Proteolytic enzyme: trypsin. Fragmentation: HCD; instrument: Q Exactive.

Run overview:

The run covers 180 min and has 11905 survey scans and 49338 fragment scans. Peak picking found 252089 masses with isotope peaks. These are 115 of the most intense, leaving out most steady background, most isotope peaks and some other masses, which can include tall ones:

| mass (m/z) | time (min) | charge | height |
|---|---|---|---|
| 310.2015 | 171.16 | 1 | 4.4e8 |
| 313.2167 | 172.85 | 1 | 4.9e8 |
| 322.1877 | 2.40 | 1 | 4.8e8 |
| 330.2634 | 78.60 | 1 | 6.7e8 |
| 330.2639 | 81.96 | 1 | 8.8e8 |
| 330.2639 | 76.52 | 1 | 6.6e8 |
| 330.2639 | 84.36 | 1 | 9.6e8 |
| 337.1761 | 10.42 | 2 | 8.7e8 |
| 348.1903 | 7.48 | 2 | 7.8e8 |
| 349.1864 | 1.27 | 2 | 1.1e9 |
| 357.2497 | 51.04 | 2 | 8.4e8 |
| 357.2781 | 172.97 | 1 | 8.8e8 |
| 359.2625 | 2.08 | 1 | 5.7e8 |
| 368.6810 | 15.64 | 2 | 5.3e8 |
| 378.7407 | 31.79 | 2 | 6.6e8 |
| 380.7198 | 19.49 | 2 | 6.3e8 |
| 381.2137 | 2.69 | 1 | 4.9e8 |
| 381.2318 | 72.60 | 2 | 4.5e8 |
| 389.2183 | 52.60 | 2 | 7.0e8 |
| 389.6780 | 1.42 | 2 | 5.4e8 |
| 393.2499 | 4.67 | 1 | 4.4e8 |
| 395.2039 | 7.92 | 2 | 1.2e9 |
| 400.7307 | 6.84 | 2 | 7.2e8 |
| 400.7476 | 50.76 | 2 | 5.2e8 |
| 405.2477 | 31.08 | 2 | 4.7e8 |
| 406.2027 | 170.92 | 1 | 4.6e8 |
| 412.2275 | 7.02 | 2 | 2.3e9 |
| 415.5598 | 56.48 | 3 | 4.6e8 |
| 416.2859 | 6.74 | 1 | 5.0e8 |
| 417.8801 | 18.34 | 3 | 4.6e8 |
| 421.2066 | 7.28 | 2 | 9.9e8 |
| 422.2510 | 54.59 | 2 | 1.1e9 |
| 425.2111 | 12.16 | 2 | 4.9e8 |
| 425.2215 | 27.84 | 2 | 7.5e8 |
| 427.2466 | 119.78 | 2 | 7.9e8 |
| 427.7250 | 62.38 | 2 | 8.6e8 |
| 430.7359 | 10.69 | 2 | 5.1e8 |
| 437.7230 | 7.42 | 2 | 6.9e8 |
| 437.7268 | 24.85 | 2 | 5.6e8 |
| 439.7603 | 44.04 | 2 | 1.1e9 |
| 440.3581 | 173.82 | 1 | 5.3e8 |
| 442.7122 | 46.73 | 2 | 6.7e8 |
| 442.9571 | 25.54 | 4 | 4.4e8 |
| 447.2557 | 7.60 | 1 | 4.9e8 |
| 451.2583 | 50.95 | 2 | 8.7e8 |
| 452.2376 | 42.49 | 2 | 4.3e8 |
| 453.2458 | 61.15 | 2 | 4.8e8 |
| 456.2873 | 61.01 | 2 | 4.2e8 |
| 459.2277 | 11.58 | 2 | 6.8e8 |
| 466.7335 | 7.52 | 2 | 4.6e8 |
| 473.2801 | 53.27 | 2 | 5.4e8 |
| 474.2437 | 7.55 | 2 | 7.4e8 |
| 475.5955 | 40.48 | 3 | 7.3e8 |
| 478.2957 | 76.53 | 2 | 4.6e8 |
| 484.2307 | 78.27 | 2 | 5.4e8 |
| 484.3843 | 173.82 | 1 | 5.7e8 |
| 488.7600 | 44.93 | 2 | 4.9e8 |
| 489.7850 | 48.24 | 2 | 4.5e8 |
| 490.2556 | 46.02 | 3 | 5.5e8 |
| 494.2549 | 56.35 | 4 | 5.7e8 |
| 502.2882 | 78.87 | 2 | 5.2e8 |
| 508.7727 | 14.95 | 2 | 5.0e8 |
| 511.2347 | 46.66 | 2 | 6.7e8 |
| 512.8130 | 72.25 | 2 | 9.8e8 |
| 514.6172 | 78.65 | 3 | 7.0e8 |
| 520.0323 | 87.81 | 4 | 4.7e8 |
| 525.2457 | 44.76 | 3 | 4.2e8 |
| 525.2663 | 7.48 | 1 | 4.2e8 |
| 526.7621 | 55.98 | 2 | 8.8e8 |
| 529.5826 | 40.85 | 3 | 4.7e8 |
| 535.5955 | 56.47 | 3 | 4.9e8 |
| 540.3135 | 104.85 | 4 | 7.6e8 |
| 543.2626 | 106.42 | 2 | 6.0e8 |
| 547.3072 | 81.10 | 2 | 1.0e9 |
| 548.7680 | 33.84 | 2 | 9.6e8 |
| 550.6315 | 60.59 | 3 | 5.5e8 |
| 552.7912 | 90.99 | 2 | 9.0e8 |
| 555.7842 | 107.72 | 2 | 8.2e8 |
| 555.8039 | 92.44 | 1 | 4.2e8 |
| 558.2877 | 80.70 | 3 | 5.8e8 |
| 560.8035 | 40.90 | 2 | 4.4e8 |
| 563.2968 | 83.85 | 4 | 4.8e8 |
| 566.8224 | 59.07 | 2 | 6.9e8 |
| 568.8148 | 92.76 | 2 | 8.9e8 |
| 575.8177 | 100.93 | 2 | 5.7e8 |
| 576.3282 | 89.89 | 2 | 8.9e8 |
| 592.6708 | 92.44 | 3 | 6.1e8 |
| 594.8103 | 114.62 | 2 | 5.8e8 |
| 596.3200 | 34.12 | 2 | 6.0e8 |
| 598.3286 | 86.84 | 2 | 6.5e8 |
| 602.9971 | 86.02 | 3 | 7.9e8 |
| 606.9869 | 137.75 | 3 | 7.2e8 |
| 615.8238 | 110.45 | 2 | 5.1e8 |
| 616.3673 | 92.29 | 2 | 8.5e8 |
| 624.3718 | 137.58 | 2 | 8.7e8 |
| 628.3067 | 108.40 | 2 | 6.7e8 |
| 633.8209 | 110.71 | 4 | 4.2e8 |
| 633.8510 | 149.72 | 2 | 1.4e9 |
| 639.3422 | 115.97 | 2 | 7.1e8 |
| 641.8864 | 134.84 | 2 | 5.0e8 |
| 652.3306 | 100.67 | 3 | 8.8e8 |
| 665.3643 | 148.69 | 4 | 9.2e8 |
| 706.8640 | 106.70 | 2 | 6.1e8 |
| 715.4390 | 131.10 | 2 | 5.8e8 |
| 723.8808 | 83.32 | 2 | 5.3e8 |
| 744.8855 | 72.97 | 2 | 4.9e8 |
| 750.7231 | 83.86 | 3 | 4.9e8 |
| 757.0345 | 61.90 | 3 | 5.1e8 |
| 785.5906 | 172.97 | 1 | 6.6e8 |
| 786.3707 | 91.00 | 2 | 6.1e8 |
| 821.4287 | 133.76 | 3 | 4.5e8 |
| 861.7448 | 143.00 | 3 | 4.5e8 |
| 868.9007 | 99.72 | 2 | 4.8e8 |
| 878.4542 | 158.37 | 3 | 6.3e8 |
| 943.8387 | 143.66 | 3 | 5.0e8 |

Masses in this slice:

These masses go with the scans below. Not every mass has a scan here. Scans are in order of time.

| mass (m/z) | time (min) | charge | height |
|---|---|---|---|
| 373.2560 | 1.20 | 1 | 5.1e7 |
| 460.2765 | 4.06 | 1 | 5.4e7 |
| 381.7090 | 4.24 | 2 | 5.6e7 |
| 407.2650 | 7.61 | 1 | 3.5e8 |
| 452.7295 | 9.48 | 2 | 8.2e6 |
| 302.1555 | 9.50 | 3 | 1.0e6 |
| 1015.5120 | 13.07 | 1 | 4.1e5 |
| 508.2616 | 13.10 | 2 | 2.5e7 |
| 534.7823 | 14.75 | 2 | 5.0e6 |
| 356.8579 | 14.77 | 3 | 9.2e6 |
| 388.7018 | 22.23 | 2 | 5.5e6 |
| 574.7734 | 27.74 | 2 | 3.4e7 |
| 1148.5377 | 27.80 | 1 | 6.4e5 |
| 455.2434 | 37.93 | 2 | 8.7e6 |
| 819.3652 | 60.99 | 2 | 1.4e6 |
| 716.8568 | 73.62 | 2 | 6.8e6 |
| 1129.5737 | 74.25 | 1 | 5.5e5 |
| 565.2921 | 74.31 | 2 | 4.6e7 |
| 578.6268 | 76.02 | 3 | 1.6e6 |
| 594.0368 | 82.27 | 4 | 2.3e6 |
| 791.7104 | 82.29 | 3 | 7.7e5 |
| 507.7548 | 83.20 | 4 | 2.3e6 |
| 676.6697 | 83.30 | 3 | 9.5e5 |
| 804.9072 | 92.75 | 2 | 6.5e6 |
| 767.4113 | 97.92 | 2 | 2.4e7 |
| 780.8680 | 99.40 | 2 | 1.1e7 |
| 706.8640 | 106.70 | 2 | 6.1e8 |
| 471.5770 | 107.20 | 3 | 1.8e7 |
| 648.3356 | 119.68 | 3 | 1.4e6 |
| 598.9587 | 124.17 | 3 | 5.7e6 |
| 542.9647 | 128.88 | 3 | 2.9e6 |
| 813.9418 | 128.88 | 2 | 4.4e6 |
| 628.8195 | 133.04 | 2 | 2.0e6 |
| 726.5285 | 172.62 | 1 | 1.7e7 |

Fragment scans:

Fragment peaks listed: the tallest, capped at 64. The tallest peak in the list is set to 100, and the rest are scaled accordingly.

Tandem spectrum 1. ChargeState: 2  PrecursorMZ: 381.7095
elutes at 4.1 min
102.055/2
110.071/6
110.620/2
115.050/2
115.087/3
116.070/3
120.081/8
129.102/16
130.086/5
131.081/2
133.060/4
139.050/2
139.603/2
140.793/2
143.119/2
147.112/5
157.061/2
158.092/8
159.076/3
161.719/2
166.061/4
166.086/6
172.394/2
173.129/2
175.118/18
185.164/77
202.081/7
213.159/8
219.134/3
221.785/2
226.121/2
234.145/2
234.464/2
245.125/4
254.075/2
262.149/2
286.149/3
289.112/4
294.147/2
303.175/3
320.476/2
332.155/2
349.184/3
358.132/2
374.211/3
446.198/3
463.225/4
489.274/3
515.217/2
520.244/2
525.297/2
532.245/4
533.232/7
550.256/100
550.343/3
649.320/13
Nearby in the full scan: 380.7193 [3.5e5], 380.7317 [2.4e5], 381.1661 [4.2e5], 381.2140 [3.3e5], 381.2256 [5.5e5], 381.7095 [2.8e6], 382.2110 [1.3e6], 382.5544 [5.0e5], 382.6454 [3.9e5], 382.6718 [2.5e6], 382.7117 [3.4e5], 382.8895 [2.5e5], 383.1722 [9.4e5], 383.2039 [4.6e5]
Candidate sequences:
1. LVSNSSR: 0.99
Fragment ions:
y1: 175.118
y2: 262.149
y3: 349.184
y4: 463.225
y5: 550.256
y6: 649.320
b2: 213.159
y1-NH3: 158.092
y2-NH3: 245.125
y3-NH3: 332.155
y4-NH3: 446.198
y5-H2O: 532.245
y5-NH3: 533.232
a2: 185.164
int(SN): 202.081
int(SNS): 289.112

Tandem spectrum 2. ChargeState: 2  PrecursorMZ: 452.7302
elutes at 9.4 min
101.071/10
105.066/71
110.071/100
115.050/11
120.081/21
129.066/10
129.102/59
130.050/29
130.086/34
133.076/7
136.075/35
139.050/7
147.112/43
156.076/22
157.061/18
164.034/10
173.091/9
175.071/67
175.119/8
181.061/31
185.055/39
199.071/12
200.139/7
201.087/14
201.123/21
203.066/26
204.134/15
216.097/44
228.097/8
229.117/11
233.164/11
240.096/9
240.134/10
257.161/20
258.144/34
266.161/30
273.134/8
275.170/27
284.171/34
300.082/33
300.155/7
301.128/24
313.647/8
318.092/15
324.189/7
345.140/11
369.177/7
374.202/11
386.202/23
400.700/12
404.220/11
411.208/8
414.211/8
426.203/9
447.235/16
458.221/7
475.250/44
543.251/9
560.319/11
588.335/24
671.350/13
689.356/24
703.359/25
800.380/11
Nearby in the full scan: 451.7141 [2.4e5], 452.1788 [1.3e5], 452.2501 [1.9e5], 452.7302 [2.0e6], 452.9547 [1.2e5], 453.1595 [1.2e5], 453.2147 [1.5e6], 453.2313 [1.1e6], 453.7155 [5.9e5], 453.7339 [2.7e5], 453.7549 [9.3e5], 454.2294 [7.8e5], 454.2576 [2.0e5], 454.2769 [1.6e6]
Candidate sequences:
1. NTEIYHK: 0.98
Fragment ions:
y1: 147.112
y2: 284.171
y3: 447.235
y4: 560.319
y5: 689.356
b2: 216.097
b3: 345.140
b4: 458.221
y1-H2O: 129.102
y1-NH3: 130.086
y2-H2O: 266.161
y5-H2O: 671.350
b2-NH3: 199.071
int(IYH): 414.211
int(EIYH): 543.251
imm. H: 110.071
imm. Y: 136.075

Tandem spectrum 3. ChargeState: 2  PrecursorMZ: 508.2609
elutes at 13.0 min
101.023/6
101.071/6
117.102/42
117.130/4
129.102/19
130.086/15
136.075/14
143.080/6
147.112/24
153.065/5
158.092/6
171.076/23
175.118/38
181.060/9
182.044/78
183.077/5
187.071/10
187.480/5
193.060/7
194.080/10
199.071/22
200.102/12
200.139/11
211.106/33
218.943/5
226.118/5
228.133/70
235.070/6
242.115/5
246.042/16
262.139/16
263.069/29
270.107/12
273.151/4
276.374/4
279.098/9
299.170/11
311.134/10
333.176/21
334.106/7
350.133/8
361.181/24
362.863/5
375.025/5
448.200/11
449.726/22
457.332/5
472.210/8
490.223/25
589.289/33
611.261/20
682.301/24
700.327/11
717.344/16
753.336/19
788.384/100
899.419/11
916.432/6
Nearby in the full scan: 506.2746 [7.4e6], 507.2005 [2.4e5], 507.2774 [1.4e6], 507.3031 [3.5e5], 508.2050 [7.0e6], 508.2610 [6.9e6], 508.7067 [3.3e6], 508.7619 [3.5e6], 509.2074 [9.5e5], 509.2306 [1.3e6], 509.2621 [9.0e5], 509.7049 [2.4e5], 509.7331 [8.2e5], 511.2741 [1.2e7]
Candidate sequences:
1. VQAQVEGER: 0.99
Fragment ions:
y1: 175.118
y3: 361.181
y4: 490.223
y5: 589.289
y6: 717.344
y7: 788.384
b2: 228.133
b3: 299.170
y1-NH3: 158.092
y4-H2O: 472.210
y6-NH3: 700.327
y8-NH3: 899.419
y8-H2O++: 449.726
b2-NH3: 211.106
a2: 200.139
int(EG): 187.071
int(QA): 200.102
imm. Q: 101.071
Likely co-fragmented peptide: DM[+15.9949]AAYDADK (2+), giving y1 147.112, y2 262.139, b2 263.069, y3 333.176, b3 334.106, y4 448.200, y5 611.261, y6 682.301, y7 753.336

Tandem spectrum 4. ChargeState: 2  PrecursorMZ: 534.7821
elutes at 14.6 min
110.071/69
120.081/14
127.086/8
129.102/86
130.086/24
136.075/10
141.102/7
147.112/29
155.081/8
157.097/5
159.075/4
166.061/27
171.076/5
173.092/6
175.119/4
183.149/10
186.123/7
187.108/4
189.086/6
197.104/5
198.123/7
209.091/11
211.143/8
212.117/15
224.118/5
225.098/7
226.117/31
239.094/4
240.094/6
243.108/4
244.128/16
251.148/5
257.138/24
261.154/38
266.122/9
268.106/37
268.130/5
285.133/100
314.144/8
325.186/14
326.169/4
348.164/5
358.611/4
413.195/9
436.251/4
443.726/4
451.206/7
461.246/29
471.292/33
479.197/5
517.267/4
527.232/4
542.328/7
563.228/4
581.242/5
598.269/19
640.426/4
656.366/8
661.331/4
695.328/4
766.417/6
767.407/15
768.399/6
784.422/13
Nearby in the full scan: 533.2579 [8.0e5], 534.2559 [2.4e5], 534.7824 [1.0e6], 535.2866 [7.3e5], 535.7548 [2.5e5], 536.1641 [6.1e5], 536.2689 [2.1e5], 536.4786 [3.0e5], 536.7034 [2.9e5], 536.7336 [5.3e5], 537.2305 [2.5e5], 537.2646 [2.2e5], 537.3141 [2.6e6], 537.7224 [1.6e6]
Candidate sequences:
1. FHQNAPLNK: 0.99
Fragment ions:
y1: 147.112
y2: 261.154
y4: 471.292
y5: 542.328
y6: 656.366
y7: 784.422
y8++: 461.246
b2: 285.133
b3: 413.195
b4: 527.232
b5: 598.269
b6: 695.328
b6++: 348.164
y1-H2O: 129.102
y1-NH3: 130.086
y2-NH3: 244.128
y7-NH3: 767.407
b5-NH3: 581.242
a2: 257.138
int(PL-CO): 183.149
int(PL): 211.143
int(QN): 243.108
int(HQ): 266.122
int(QNA): 314.144
int(PLN): 325.186
imm. H: 110.071
imm. F: 120.081

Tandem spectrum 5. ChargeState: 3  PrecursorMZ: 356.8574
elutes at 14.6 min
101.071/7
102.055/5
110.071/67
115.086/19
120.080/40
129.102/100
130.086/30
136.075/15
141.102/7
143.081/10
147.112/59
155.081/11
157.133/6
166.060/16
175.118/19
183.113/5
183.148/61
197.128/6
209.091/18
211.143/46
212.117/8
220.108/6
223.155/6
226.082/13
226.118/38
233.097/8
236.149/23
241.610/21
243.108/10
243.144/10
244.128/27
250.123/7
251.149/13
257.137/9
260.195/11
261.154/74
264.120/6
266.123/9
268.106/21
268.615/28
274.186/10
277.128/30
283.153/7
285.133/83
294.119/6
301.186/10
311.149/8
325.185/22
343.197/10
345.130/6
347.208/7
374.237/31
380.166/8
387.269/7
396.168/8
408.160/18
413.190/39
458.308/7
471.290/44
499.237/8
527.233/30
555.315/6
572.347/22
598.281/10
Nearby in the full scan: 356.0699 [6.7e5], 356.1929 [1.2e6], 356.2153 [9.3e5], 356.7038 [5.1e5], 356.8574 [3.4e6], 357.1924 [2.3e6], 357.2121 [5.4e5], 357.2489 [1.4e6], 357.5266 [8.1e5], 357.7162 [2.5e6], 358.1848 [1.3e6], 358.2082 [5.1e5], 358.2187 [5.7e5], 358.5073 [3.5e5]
Same neutral mass as scan 4, at another charge and at about the same time. Recurring here: that scan's b2, b3, b4, y1, y2 and y4.
Candidate sequences:
1. FHQNAPLNK: 0.99
Fragment ions:
y1: 147.112
y2: 261.154
y3: 374.237
y4: 471.290
y4++: 236.149
b2: 285.133
b3: 413.190
b4: 527.233
b4++: 264.120
y1-H2O: 129.102
y1-NH3: 130.086
y2-H2O: 243.144
y2-NH3: 244.128
b3-NH3: 396.168
a2: 257.137
a4: 499.237
int(PL-CO): 183.148
int(PL): 211.143
int(QN): 243.108
int(HQ): 266.123
int(PLN): 325.185
int(HQN): 380.166
imm. Q: 101.071
imm. H: 110.071
imm. F: 120.080

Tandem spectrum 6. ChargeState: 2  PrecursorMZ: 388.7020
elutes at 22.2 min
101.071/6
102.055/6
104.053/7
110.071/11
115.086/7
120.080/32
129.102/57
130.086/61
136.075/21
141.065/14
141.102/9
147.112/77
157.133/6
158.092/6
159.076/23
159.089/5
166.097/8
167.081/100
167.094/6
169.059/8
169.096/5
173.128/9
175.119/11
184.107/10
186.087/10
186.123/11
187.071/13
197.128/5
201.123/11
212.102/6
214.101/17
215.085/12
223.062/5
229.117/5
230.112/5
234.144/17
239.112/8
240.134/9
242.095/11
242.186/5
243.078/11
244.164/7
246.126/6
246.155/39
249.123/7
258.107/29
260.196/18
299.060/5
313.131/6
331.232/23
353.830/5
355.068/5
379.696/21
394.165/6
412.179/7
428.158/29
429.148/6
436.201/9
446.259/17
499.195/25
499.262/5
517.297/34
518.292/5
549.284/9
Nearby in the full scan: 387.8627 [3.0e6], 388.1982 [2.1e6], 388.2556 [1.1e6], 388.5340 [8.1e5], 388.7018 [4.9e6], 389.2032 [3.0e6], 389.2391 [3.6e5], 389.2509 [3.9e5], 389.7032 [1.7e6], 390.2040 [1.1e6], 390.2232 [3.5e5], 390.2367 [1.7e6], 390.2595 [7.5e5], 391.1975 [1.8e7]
Candidate sequences:
1. QMADALK: 0.95
Fragment ions:
y1: 147.112
y2: 260.196
y3: 331.232
y4: 446.259
y5: 517.297
y1-H2O: 129.102
y1-NH3: 130.086
y2-H2O: 242.186
b2-H2O: 242.095
b2-NH3: 243.078
b3-H2O: 313.131
b4-H2O: 428.158
b5-H2O: 499.195
a1: 101.071
parent-H2O++: 379.696
int(ADA): 258.107
imm. M: 104.053

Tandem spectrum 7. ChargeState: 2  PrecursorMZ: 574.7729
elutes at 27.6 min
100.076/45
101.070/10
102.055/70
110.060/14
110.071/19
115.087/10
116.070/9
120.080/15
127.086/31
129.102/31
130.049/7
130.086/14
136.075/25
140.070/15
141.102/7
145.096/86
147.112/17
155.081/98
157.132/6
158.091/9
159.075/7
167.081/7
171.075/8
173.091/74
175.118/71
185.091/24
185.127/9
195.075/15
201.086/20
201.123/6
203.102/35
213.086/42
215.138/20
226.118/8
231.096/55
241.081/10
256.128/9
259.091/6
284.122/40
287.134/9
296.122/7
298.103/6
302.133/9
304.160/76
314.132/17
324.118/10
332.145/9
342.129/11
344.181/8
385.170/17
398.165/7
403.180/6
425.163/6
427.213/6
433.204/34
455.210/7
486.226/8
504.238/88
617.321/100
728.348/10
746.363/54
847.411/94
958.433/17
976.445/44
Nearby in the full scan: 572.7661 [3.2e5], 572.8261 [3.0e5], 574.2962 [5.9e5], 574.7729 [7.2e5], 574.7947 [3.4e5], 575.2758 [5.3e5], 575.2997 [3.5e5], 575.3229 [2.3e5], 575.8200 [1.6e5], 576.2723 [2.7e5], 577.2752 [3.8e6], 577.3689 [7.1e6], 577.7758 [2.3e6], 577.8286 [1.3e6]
Candidate sequences:
1. ATETELAEER: 0.99
Fragment ions:
y1: 175.118
y2: 304.160
y3: 433.204
y4: 504.238
y5: 617.321
y6: 746.363
y7: 847.411
y8: 976.445
b2: 173.091
b3: 302.133
b4: 403.180
y1-NH3: 158.091
y2-NH3: 287.134
y4-H2O: 486.226
y6-H2O: 728.348
y8-H2O: 958.433
b2-H2O: 155.081
b3-H2O: 284.122
b4-H2O: 385.170
a2: 145.096
int(LA-CO): 157.132
int(LA): 185.127
int(AE): 201.086
int(TE-CO): 203.102
int(TE-H2O): 213.086
int(TE): 231.096
int(EE-H2O): 241.081
int(EE): 259.091
int(TET-H2O): 314.132
int(TET): 332.145
int(TEL): 344.181
imm. E: 102.055

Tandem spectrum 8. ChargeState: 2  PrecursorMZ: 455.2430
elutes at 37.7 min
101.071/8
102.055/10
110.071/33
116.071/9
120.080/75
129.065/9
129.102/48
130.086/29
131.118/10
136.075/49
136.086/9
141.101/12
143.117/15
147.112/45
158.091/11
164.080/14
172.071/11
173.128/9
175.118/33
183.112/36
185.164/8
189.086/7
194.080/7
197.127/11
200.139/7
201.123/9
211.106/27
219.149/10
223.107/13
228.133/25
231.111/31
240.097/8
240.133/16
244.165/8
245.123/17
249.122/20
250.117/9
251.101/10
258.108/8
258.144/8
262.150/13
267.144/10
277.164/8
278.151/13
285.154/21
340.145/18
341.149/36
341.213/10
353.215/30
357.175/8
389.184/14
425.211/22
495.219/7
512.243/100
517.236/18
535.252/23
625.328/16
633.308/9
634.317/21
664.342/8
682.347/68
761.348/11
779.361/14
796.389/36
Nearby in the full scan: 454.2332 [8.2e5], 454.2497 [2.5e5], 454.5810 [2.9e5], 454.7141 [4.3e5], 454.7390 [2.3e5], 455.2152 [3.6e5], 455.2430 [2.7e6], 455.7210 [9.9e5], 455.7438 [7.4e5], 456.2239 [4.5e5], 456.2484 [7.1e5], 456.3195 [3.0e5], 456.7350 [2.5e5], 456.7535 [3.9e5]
Candidate sequences:
1. LNGLSYSR: 0.99
Fragment ions:
y1: 175.118
y2: 262.150
y3: 425.211
y4: 512.243
y5: 625.328
y6: 682.347
y7: 796.389
b2: 228.133
b3: 285.154
y1-NH3: 158.091
y2-NH3: 245.123
y4-NH3: 495.219
y6-H2O: 664.342
y7-NH3: 779.361
b2-NH3: 211.106
b3-H2O: 267.144
a2: 200.139
int(GLS-H2O): 240.133
int(GLS): 258.144
imm. Y: 136.075

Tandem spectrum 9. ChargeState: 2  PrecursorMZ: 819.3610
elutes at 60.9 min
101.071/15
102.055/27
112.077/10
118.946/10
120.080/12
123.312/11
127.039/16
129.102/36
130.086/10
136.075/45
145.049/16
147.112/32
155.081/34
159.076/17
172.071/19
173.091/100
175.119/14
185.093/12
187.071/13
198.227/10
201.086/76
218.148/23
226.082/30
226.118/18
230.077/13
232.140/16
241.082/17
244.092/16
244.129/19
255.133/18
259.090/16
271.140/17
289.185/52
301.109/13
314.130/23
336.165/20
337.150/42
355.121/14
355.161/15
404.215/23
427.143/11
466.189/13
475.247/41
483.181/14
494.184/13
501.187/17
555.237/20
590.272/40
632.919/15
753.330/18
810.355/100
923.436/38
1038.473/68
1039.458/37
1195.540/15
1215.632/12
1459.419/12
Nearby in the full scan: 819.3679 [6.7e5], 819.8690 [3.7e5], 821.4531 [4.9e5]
Candidate sequences:
1. AEENGVDLGYDADAAK: 0.90
Fragment ions:
y1: 147.112
y2: 218.148
y3: 289.185
y4: 404.215
y5: 475.247
y6: 590.272
y7: 753.330
y8: 810.355
y9: 923.436
y10: 1038.473
b2: 201.086
b5: 501.187
y1-H2O: 129.102
y1-NH3: 130.086
b4-NH3: 427.143
b5-H2O: 483.181
a2: 173.091
int(DA-CO): 159.076
int(NG): 172.071
int(DA): 187.071
int(EN-H2O): 226.082
int(EE-H2O): 241.082
int(EN): 244.092
int(EE): 259.090
int(NGV): 271.140
int(ENG): 301.109
imm. E: 102.055
imm. Y: 136.075

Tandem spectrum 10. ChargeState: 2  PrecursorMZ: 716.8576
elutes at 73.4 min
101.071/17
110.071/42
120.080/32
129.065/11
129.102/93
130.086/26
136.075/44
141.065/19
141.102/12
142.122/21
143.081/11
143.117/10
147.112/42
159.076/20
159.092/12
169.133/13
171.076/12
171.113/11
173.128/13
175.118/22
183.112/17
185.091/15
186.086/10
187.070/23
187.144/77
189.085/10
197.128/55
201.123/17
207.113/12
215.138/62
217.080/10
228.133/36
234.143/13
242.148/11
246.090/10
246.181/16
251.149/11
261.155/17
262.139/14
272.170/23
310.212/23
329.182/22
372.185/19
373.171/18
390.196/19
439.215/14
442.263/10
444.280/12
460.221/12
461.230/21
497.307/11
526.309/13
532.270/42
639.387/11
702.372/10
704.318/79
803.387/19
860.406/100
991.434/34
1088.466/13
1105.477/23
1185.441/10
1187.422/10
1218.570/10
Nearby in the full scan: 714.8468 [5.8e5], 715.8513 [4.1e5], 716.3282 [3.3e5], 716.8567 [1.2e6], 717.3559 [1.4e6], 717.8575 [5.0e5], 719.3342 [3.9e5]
Candidate sequences:
1. ITLNMGVGDAAQDK: 0.99
Fragment ions:
y1: 147.112
y2: 262.139
y3: 390.196
y4: 461.230
y5: 532.270
y7: 704.318
y8: 803.387
y9: 860.406
y11: 1105.477
y12: 1218.570
b2: 215.138
b4: 442.263
y1-H2O: 129.102
y1-NH3: 130.086
y3-H2O: 372.185
y3-NH3: 373.171
y11-NH3: 1088.466
b2-H2O: 197.128
b3-H2O: 310.212
a2: 187.144
int(AA): 143.081
int(DA-CO): 159.076
int(DA): 187.070
int(LN): 228.133
int(NM): 246.090
int(TLN): 329.182
int(TLNM): 460.221
imm. Q: 101.071

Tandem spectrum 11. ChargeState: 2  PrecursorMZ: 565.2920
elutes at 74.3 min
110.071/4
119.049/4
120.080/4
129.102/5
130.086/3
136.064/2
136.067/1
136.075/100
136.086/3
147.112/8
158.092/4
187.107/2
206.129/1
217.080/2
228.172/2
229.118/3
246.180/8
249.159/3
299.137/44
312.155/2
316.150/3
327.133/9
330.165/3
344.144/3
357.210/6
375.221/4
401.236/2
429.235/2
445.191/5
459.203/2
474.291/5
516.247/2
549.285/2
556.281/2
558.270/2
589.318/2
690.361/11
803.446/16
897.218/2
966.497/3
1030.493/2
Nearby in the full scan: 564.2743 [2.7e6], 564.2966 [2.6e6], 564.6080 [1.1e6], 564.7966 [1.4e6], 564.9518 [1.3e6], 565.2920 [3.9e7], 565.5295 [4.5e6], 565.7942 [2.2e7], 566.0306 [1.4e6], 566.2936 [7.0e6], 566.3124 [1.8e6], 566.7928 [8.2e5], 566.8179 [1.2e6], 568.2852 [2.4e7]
Candidate sequences:
1. YYLTDVEVK: 0.99
Fragment ions:
y1: 147.112
y2: 246.180
y3: 375.221
y4: 474.291
y5: 589.318
y6: 690.361
y7: 803.446
y8: 966.497
b2: 327.133
y1-H2O: 129.102
y1-NH3: 130.086
y2-H2O: 228.172
y3-H2O: 357.210
a2: 299.137
parent-H2O++: 556.281
int(TD): 217.080
int(VE): 229.118
int(LTD-H2O): 312.155
int(TDV): 316.150
int(LTD): 330.165
int(DVE): 344.144
int(LTDV): 429.235
int(TDVE): 445.191
imm. Y: 136.075

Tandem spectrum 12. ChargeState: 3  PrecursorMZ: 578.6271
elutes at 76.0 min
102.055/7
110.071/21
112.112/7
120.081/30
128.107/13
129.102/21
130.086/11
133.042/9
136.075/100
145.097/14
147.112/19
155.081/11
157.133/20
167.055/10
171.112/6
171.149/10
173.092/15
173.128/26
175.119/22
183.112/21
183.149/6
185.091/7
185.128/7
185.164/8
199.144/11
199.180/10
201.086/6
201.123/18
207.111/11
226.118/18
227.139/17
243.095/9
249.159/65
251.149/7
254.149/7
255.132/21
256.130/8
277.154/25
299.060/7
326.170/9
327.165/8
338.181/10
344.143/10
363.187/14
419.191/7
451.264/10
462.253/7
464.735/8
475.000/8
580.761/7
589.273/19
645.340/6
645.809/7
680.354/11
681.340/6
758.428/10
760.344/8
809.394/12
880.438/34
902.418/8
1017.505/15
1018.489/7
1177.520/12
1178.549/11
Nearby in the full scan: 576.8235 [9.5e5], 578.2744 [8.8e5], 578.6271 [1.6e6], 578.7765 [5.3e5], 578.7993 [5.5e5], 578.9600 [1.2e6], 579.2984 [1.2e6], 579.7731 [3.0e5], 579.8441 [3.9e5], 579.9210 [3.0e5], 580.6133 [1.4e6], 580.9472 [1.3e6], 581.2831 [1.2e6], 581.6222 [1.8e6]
Candidate sequences:
1. VTATAIC[+57.0215]GSDLH[+57.0215]LYR: 0.90
Fragment ions:
y1: 175.119
y2: 338.181
y3: 451.264
y4: 645.340
y5: 758.428
y8: 1017.505
y9++: 589.273
y10++: 645.809
y11++: 681.340
b2: 201.123
y9-NH3++: 580.761
b2-H2O: 183.112
b3-H2O: 254.149
a2: 173.128
imm. H: 110.071
imm. C(cam): 133.042
imm. Y: 136.075

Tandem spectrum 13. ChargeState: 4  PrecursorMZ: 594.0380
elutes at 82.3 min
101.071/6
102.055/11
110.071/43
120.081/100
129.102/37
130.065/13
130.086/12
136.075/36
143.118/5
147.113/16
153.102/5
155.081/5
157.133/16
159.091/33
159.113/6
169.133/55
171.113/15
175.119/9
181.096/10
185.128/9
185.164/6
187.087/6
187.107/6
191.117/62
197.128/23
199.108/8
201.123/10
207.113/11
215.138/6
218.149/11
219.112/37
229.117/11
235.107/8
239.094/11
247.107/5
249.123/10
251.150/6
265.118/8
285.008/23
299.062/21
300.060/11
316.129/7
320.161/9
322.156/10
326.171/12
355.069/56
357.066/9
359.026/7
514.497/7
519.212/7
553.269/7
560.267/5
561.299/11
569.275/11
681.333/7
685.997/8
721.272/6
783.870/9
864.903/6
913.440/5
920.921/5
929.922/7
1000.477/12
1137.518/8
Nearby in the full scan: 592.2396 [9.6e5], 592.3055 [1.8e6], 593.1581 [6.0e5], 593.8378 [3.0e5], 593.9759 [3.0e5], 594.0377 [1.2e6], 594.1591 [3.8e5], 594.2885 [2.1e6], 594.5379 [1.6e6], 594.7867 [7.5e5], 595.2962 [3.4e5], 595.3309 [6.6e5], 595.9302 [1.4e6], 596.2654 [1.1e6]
Candidate sequences:
1. AFTPVEYWEIHSNTHSQQAK: 0.90
Fragment ions:
y1: 147.113
y2: 218.149
y5: 561.299
y8: 913.440
y9: 1000.477
y10: 1137.518
y10++: 569.275
y14++: 864.903
b2: 219.112
b3: 320.161
y1-H2O: 129.102
y1-NH3: 130.086
y2-NH3: 201.123
y6-NH3: 681.333
y10-H2O++: 560.267
y15-NH3++: 920.921
a2: 191.117
int(PV-CO): 169.133
int(TP-CO): 171.113
int(TP-H2O): 181.096
int(PV): 197.128
int(TP): 199.108
int(VE): 229.117
int(FT): 249.123
int(IH): 251.150
int(WE): 316.129
int(PVE): 326.171
imm. Q: 101.071
imm. E: 102.055
imm. H: 110.071
imm. F: 120.081
imm. Y: 136.075
imm. W: 159.091

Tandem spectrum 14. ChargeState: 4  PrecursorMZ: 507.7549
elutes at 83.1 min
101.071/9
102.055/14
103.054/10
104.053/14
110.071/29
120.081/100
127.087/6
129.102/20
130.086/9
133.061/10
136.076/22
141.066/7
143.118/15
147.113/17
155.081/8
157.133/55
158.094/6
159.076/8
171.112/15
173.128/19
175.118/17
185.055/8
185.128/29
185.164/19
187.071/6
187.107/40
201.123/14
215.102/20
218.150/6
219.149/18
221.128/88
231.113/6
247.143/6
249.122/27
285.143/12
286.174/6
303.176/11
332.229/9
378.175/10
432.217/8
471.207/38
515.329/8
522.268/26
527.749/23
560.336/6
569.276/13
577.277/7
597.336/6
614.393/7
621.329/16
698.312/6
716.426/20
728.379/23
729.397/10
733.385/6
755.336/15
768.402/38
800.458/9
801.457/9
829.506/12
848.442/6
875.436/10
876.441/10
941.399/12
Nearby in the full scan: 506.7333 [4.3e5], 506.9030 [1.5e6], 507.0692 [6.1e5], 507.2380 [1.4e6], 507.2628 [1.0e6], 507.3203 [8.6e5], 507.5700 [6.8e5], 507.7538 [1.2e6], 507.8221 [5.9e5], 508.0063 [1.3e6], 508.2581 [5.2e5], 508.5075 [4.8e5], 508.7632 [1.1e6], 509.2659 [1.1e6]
Candidate sequences:
1. MTRPIEFVLGEGEHEQR: 0.99
Fragment ions:
y1: 175.118
y2: 303.176
y3: 432.217
y4: 569.276
y4++: 285.143
y5: 698.312
y6: 755.336
y6++: 378.175
y8: 941.399
y8++: 471.207
y9++: 527.749
y10++: 577.277
b6: 728.379
b7: 875.436
y1-NH3: 158.094
imm. Q: 101.071
imm. E: 102.055
imm. M: 104.053
imm. H: 110.071
imm. F: 120.081
b7 M+1: 876.441

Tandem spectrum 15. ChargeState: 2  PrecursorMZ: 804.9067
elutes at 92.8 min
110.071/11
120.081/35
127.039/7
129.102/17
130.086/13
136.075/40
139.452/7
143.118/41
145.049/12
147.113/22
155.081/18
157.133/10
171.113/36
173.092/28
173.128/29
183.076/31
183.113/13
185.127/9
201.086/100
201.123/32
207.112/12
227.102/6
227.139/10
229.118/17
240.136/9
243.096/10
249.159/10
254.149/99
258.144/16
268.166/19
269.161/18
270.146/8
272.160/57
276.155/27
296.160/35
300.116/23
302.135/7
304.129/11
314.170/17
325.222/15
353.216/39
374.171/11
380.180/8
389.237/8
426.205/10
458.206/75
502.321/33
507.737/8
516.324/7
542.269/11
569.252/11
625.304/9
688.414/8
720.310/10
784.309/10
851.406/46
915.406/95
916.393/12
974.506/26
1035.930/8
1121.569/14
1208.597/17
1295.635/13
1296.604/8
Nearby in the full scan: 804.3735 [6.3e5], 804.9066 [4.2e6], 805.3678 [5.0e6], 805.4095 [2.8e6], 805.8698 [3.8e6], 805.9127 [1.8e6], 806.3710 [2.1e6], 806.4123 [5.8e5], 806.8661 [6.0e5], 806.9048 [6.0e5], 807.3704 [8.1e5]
Candidate sequences:
1. EAISSFGNDSVLIEK: 0.99
Fragment ions:
y1: 147.113
y2: 276.155
y3: 389.237
y4: 502.321
y6: 688.414
y9: 974.506
y10: 1121.569
y11: 1208.597
y12: 1295.635
b2: 201.086
b3: 314.170
y1-H2O: 129.102
y1-NH3: 130.086
y2-H2O: 258.144
b2-H2O: 183.076
b3-H2O: 296.160
a2: 173.092
int(AIS-H2O): 254.149
int(AIS): 272.160
int(DSV): 302.135
imm. F: 120.081

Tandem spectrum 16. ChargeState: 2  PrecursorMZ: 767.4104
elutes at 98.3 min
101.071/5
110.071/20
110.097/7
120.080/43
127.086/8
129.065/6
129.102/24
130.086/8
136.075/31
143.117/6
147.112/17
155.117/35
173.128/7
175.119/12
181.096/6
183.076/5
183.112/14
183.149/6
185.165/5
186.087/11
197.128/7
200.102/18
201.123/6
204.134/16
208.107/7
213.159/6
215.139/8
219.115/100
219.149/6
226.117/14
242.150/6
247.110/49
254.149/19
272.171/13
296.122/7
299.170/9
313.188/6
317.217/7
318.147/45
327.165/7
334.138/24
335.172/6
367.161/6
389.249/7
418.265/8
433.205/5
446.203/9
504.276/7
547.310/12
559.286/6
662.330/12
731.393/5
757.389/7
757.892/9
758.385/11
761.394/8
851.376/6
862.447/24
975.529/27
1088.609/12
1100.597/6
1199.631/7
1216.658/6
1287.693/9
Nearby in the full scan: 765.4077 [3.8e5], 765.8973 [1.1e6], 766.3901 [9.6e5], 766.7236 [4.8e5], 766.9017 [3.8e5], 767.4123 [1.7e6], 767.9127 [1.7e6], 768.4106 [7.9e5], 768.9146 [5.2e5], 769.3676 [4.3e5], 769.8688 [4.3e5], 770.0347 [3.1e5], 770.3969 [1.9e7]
Candidate sequences:
1. M[+15.9949]VAQLLTVDETLGK: 0.99
Fragment ions:
y1: 147.112
y2: 204.134
y3: 317.217
y4: 418.265
y5: 547.310
y6: 662.330
y7: 761.394
y8: 862.447
y9: 975.529
y10: 1088.609
y11: 1216.658
y12: 1287.693
b2: 247.110
b3: 318.147
b4: 446.203
b5: 559.286
y1-H2O: 129.102
y1-NH3: 130.086
y11-NH3: 1199.631
b2-CH4SO: 183.112
b3-CH4SO: 254.149
a2: 219.115
int(TV-CO): 173.128
int(LT-H2O): 197.128
int(AQ): 200.102
int(TV): 201.123
int(LT): 215.139
int(QL): 242.150
int(VAQ): 299.170
int(AQL): 313.188
imm. Q: 101.071

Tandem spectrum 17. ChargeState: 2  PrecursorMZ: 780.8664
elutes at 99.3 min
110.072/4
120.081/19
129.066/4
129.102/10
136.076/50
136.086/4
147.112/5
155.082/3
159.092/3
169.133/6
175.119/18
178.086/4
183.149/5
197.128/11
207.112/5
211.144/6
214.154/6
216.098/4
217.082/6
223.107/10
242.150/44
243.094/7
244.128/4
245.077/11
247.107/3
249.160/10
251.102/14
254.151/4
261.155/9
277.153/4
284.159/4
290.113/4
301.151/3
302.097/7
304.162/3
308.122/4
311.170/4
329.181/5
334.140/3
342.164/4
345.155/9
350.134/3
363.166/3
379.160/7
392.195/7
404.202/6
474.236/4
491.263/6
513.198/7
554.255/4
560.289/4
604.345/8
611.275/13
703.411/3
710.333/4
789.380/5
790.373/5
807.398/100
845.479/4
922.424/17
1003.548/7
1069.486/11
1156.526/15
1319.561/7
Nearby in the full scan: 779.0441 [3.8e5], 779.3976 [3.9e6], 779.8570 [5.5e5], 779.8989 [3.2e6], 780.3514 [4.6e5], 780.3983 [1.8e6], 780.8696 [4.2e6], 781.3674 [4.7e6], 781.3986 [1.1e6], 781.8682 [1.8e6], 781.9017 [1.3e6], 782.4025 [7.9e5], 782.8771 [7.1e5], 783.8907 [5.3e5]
Candidate sequences:
1. GAIYSFDPVGSYER: 0.99
Fragment ions:
y1: 175.119
y2: 304.162
y4: 554.255
y5: 611.275
y7: 807.398
y7++: 404.202
y8: 922.424
y9: 1069.486
y10: 1156.526
b2: 129.066
b3: 242.150
y7-H2O: 789.380
y7-NH3: 790.373
b5-H2O: 474.236
a3: 214.154
int(PV-CO): 169.133
int(PV): 197.128
int(YS-CO): 223.107
int(VGS): 244.128
int(IY-CO): 249.160
int(YS): 251.102
int(PVG): 254.151
int(IY): 277.153
int(GSY-H2O): 290.113
int(GSY): 308.122
int(SFD): 350.134
int(YSFD): 513.198
imm. F: 120.081
imm. Y: 136.076

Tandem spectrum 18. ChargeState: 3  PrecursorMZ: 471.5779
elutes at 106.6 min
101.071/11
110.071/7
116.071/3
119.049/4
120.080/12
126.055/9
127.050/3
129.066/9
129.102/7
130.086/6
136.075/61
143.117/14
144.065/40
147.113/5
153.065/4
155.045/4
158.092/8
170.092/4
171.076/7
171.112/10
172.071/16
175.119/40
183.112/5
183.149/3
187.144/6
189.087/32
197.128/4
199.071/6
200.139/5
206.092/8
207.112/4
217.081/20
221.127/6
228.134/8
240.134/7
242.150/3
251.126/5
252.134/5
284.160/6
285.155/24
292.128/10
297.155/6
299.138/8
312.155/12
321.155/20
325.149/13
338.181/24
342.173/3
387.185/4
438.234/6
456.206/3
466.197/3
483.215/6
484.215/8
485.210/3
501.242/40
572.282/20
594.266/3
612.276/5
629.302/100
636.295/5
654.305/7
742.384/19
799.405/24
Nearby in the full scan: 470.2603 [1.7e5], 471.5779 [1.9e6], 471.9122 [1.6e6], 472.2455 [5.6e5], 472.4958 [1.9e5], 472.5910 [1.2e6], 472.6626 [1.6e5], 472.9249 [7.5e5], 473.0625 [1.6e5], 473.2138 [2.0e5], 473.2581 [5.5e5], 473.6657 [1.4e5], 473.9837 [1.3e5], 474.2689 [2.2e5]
Candidate sequences:
1. DTIGNLGLGAYYR: 0.99
Fragment ions:
y1: 175.119
y2: 338.181
y3: 501.242
y3++: 251.126
y4: 572.282
y5: 629.302
y6: 742.384
y7: 799.405
b2: 217.081
b4: 387.185
y1-NH3: 158.092
y2-NH3: 321.155
y3-NH3: 484.215
y5-NH3: 612.276
b2-H2O: 199.071
b3-H2O: 312.155
b5-H2O: 483.215
b7-NH3: 654.305
a2: 189.087
int(GA-CO): 101.071
int(GA): 129.066
int(IG-CO): 143.117
int(IG): 171.112
int(GN): 172.071
int(NL-CO): 200.139
int(NL): 228.134
int(LGA): 242.150
int(IGN): 285.155
int(GAY): 292.128
int(GNLG): 342.173
imm. Y: 136.075

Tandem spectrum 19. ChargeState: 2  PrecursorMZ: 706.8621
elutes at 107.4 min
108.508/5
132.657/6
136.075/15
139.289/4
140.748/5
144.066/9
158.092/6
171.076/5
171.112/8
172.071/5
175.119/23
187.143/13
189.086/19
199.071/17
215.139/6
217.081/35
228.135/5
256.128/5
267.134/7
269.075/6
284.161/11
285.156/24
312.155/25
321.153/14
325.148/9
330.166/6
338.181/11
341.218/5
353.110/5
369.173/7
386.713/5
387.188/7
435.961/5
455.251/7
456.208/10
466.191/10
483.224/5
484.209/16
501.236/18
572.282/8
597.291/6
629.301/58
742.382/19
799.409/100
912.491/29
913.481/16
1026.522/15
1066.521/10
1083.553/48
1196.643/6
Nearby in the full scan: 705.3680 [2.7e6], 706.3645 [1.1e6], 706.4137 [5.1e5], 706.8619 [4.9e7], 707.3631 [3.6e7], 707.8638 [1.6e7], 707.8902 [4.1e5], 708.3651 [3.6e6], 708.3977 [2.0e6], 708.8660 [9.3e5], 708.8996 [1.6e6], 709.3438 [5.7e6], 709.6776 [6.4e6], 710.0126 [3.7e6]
The same neutral mass as scan 18, in a different charge state. Shared peaks include scan 18's b2, b4, y1, y2, y4, y5, y6 and y7.
Candidate sequences:
1. DTIGNLGLGAYYR: 0.99
Fragment ions:
y1: 175.119
y2: 338.181
y4: 572.282
y5: 629.301
y6: 742.382
y7: 799.409
y9: 1026.522
y10: 1083.553
y11: 1196.643
b2: 217.081
b3: 330.166
b4: 387.188
b5: 501.236
b10: 912.491
y1-NH3: 158.092
y2-NH3: 321.153
y10-NH3: 1066.521
b2-H2O: 199.071
b3-H2O: 312.155
b4-H2O: 369.173
b5-H2O: 483.224
b5-NH3: 484.209
b6-NH3: 597.291
a2: 189.086
int(IG): 171.112
int(GN): 172.071
int(TI-CO): 187.143
int(TI): 215.139
int(NL): 228.135
int(IGN): 285.156
int(LGLG): 341.218
imm. Y: 136.075

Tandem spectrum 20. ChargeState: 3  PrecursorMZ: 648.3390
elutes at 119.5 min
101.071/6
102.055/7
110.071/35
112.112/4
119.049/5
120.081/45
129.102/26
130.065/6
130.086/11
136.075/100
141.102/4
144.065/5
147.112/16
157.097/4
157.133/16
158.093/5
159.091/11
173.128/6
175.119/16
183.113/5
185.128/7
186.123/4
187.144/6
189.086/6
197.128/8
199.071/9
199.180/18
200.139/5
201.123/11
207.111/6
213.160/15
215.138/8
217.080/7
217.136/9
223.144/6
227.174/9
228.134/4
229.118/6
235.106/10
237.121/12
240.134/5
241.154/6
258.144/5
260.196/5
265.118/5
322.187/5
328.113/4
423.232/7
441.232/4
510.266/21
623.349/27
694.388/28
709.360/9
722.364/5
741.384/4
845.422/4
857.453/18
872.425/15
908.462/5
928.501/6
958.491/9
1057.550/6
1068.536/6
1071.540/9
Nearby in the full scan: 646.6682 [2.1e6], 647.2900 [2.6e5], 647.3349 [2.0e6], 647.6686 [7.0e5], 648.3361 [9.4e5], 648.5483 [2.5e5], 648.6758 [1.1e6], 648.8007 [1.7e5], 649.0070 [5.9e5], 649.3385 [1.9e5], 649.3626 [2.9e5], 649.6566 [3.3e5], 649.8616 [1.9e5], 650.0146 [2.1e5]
Candidate sequences:
1. GVVHTTGGYLTYALSTFR: 0.99
Fragment ions:
y1: 175.119
y2: 322.187
y3: 423.232
y4: 510.266
y5: 623.349
y6: 694.388
y7: 857.453
y8: 958.491
b2: 157.097
b8: 709.360
b9: 872.425
y1-NH3: 158.093
b11-H2O: 1068.536
a2: 129.102
int(AL-CO): 157.133
int(LS-CO): 173.128
int(LS-H2O): 183.113
int(AL): 185.128
int(LT-CO): 187.144
int(ST): 189.086
int(LT-H2O): 197.128
int(LS): 201.123
int(YA-CO): 207.111
int(LT): 215.138
int(YA): 235.106
int(TY-CO): 237.121
int(TY): 265.118
imm. H: 110.071
imm. F: 120.081
imm. Y: 136.075

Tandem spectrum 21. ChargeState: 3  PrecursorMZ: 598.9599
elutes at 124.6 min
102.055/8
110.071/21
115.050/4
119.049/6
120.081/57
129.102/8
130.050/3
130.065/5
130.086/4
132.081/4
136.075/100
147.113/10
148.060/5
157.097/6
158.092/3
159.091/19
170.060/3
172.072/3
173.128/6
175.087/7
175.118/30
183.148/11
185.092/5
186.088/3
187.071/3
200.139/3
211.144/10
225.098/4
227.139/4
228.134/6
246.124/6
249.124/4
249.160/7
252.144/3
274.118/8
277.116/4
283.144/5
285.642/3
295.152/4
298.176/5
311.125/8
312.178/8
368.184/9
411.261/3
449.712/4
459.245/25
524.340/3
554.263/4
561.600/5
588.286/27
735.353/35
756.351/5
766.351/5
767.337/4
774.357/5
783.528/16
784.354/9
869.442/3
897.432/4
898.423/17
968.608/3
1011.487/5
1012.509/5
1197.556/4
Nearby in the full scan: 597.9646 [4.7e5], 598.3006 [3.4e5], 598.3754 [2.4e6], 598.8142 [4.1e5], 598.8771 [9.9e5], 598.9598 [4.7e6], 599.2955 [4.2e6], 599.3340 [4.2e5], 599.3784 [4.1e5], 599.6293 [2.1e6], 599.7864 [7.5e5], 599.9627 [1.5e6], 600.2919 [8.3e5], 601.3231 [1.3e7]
Candidate sequences:
1. LP[+15.9949]AWNGELYFEFHR: 0.45
2. LPAW[+15.9949]NGELYFEFHR: 0.20
These differ only in where the modification sits.
Fragment ions, taking the likeliest candidate:
y1: 175.118
y2: 312.178
y3: 459.245
y4: 588.286
y5: 735.353
y5++: 368.184
y6: 898.423
y6++: 449.712
y7: 1011.487
y9: 1197.556
b2: 227.139
b3: 298.176
b7: 784.354
b8: 897.432
y1-NH3: 158.092
y2-NH3: 295.152
y4-H2O++: 285.642
b7-H2O: 766.351
b7-NH3: 767.337
a8: 869.442
int(P[+15.9949]A-CO): 157.097
int(NG): 172.072
int(P[+15.9949]A): 185.092
int(GE): 187.071
int(FE-CO): 249.124
int(FE): 277.116
imm. E: 102.055
imm. H: 110.071
imm. F: 120.081
imm. Y: 136.075
imm. W: 159.091

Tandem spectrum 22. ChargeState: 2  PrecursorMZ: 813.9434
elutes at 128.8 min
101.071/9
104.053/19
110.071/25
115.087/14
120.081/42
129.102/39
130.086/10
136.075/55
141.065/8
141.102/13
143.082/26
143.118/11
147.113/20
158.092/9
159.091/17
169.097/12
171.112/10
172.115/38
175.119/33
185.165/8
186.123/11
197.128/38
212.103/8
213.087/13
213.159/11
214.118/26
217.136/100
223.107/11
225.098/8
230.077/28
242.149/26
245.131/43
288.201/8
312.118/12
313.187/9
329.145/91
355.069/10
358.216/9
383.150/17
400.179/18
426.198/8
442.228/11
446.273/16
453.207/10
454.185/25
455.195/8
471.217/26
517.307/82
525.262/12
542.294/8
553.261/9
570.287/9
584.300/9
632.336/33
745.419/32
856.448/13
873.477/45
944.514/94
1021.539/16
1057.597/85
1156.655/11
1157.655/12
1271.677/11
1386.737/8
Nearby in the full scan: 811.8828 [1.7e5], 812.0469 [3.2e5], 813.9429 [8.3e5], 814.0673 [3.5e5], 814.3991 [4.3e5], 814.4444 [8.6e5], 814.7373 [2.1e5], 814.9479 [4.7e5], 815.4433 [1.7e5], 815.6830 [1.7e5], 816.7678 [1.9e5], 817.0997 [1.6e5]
Candidate sequences:
1. AAVNDVLAQLDAGTLR: 0.99
Fragment ions:
y1: 175.119
y2: 288.201
y4: 446.273
y5: 517.307
y6: 632.336
y7: 745.419
y8: 873.477
y9: 944.514
y10: 1057.597
y11: 1156.655
y12: 1271.677
b2: 143.082
b3: 242.149
b5: 471.217
b6: 570.287
y1-NH3: 158.092
y8-NH3: 856.448
b5-H2O: 453.207
b5-NH3: 454.185
b6-NH3: 553.261
a2: 115.087
a6: 542.294
int(AV-CO): 143.118
int(AV): 171.112
int(VL-CO): 185.165
int(VN-CO): 186.123
int(VL): 213.159
int(VN): 214.118
int(ND): 230.077
int(LAQ): 313.187
int(VND): 329.145
int(AVND): 400.179
int(NDVL): 442.228
imm. Q: 101.071
y11 M+1: 1157.655

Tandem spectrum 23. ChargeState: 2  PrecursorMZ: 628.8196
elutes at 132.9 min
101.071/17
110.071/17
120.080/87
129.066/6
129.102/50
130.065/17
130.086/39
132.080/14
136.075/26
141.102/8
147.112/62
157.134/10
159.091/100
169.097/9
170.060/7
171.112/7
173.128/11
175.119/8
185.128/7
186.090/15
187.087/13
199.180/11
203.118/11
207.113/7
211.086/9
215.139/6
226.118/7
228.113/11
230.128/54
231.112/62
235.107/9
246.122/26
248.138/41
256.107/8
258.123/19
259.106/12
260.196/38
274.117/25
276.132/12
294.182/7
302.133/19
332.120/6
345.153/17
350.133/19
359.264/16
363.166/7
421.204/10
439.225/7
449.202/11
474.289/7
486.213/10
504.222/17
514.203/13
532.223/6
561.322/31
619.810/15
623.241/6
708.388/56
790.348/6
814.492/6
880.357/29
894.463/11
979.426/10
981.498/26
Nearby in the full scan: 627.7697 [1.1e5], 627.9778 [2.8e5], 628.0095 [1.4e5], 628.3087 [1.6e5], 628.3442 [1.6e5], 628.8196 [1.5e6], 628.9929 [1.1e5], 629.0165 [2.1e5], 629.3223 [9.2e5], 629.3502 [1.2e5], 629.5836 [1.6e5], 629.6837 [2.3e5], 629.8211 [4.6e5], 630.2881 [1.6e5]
Candidate sequences:
1. QFSWFSDVLK: 0.99
Fragment ions:
y1: 147.112
y2: 260.196
y3: 359.264
y4: 474.289
y5: 561.322
y6: 708.388
y7: 894.463
y8: 981.498
b2: 276.132
b3: 363.166
y1-H2O: 129.102
y1-NH3: 130.086
y7-NH3++: 439.225
b2-H2O: 258.123
b2-NH3: 259.106
b3-H2O: 345.153
b7-H2O: 880.357
b8-H2O: 979.426
a1: 101.071
a2: 248.138
parent-H2O++: 619.810
int(FS-CO): 207.113
int(FS): 235.107
int(SW-CO): 246.122
int(SW-H2O): 256.107
int(SW): 274.117
int(SDV): 302.133
int(FSD-H2O): 332.120
int(FSD): 350.133
int(FSDV): 449.202
imm. F: 120.080
imm. W: 159.091

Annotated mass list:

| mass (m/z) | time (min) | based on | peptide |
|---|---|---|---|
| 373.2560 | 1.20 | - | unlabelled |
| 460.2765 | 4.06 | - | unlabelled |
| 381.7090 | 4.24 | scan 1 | LVSNSSR |
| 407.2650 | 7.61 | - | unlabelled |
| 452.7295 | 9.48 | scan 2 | NTEIYHK |
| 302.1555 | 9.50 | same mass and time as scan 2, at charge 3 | NTEIYHK |
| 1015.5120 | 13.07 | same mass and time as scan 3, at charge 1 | VQAQVEGER |
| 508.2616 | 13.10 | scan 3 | VQAQVEGER |
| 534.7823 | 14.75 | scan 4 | FHQNAPLNK |
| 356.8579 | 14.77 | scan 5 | FHQNAPLNK |
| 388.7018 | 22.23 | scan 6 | QMADALK |
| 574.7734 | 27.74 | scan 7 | ATETELAEER |
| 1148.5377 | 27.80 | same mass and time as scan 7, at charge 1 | ATETELAEER |
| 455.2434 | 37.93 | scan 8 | LNGLSYSR |
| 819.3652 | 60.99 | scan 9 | AEENGVDLGYDADAAK |
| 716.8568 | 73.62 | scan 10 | ITLNMGVGDAAQDK |
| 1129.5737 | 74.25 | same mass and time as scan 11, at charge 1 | YYLTDVEVK |
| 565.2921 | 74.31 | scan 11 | YYLTDVEVK |
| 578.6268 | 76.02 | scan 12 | VTATAIC[+57.0215]GSDLH[+57.0215]LYR |
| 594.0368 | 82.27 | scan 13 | AFTPVEYWEIHSNTHSQQAK |
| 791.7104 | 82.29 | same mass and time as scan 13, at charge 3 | AFTPVEYWEIHSNTHSQQAK |
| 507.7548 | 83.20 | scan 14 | MTRPIEFVLGEGEHEQR |
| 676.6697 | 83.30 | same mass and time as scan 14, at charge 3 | MTRPIEFVLGEGEHEQR |
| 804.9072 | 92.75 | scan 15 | EAISSFGNDSVLIEK |
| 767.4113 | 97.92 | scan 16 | M[+15.9949]VAQLLTVDETLGK |
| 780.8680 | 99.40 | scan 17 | GAIYSFDPVGSYER |
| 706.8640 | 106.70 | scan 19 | DTIGNLGLGAYYR |
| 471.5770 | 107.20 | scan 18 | DTIGNLGLGAYYR |
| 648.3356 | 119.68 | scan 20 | GVVHTTGGYLTYALSTFR |
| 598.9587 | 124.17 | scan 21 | LP[+15.9949]AWNGELYFEFHR (only a guess) |
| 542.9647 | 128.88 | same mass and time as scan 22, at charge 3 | AAVNDVLAQLDAGTLR |
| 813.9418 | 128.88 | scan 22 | AAVNDVLAQLDAGTLR |
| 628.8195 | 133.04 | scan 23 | QFSWFSDVLK |
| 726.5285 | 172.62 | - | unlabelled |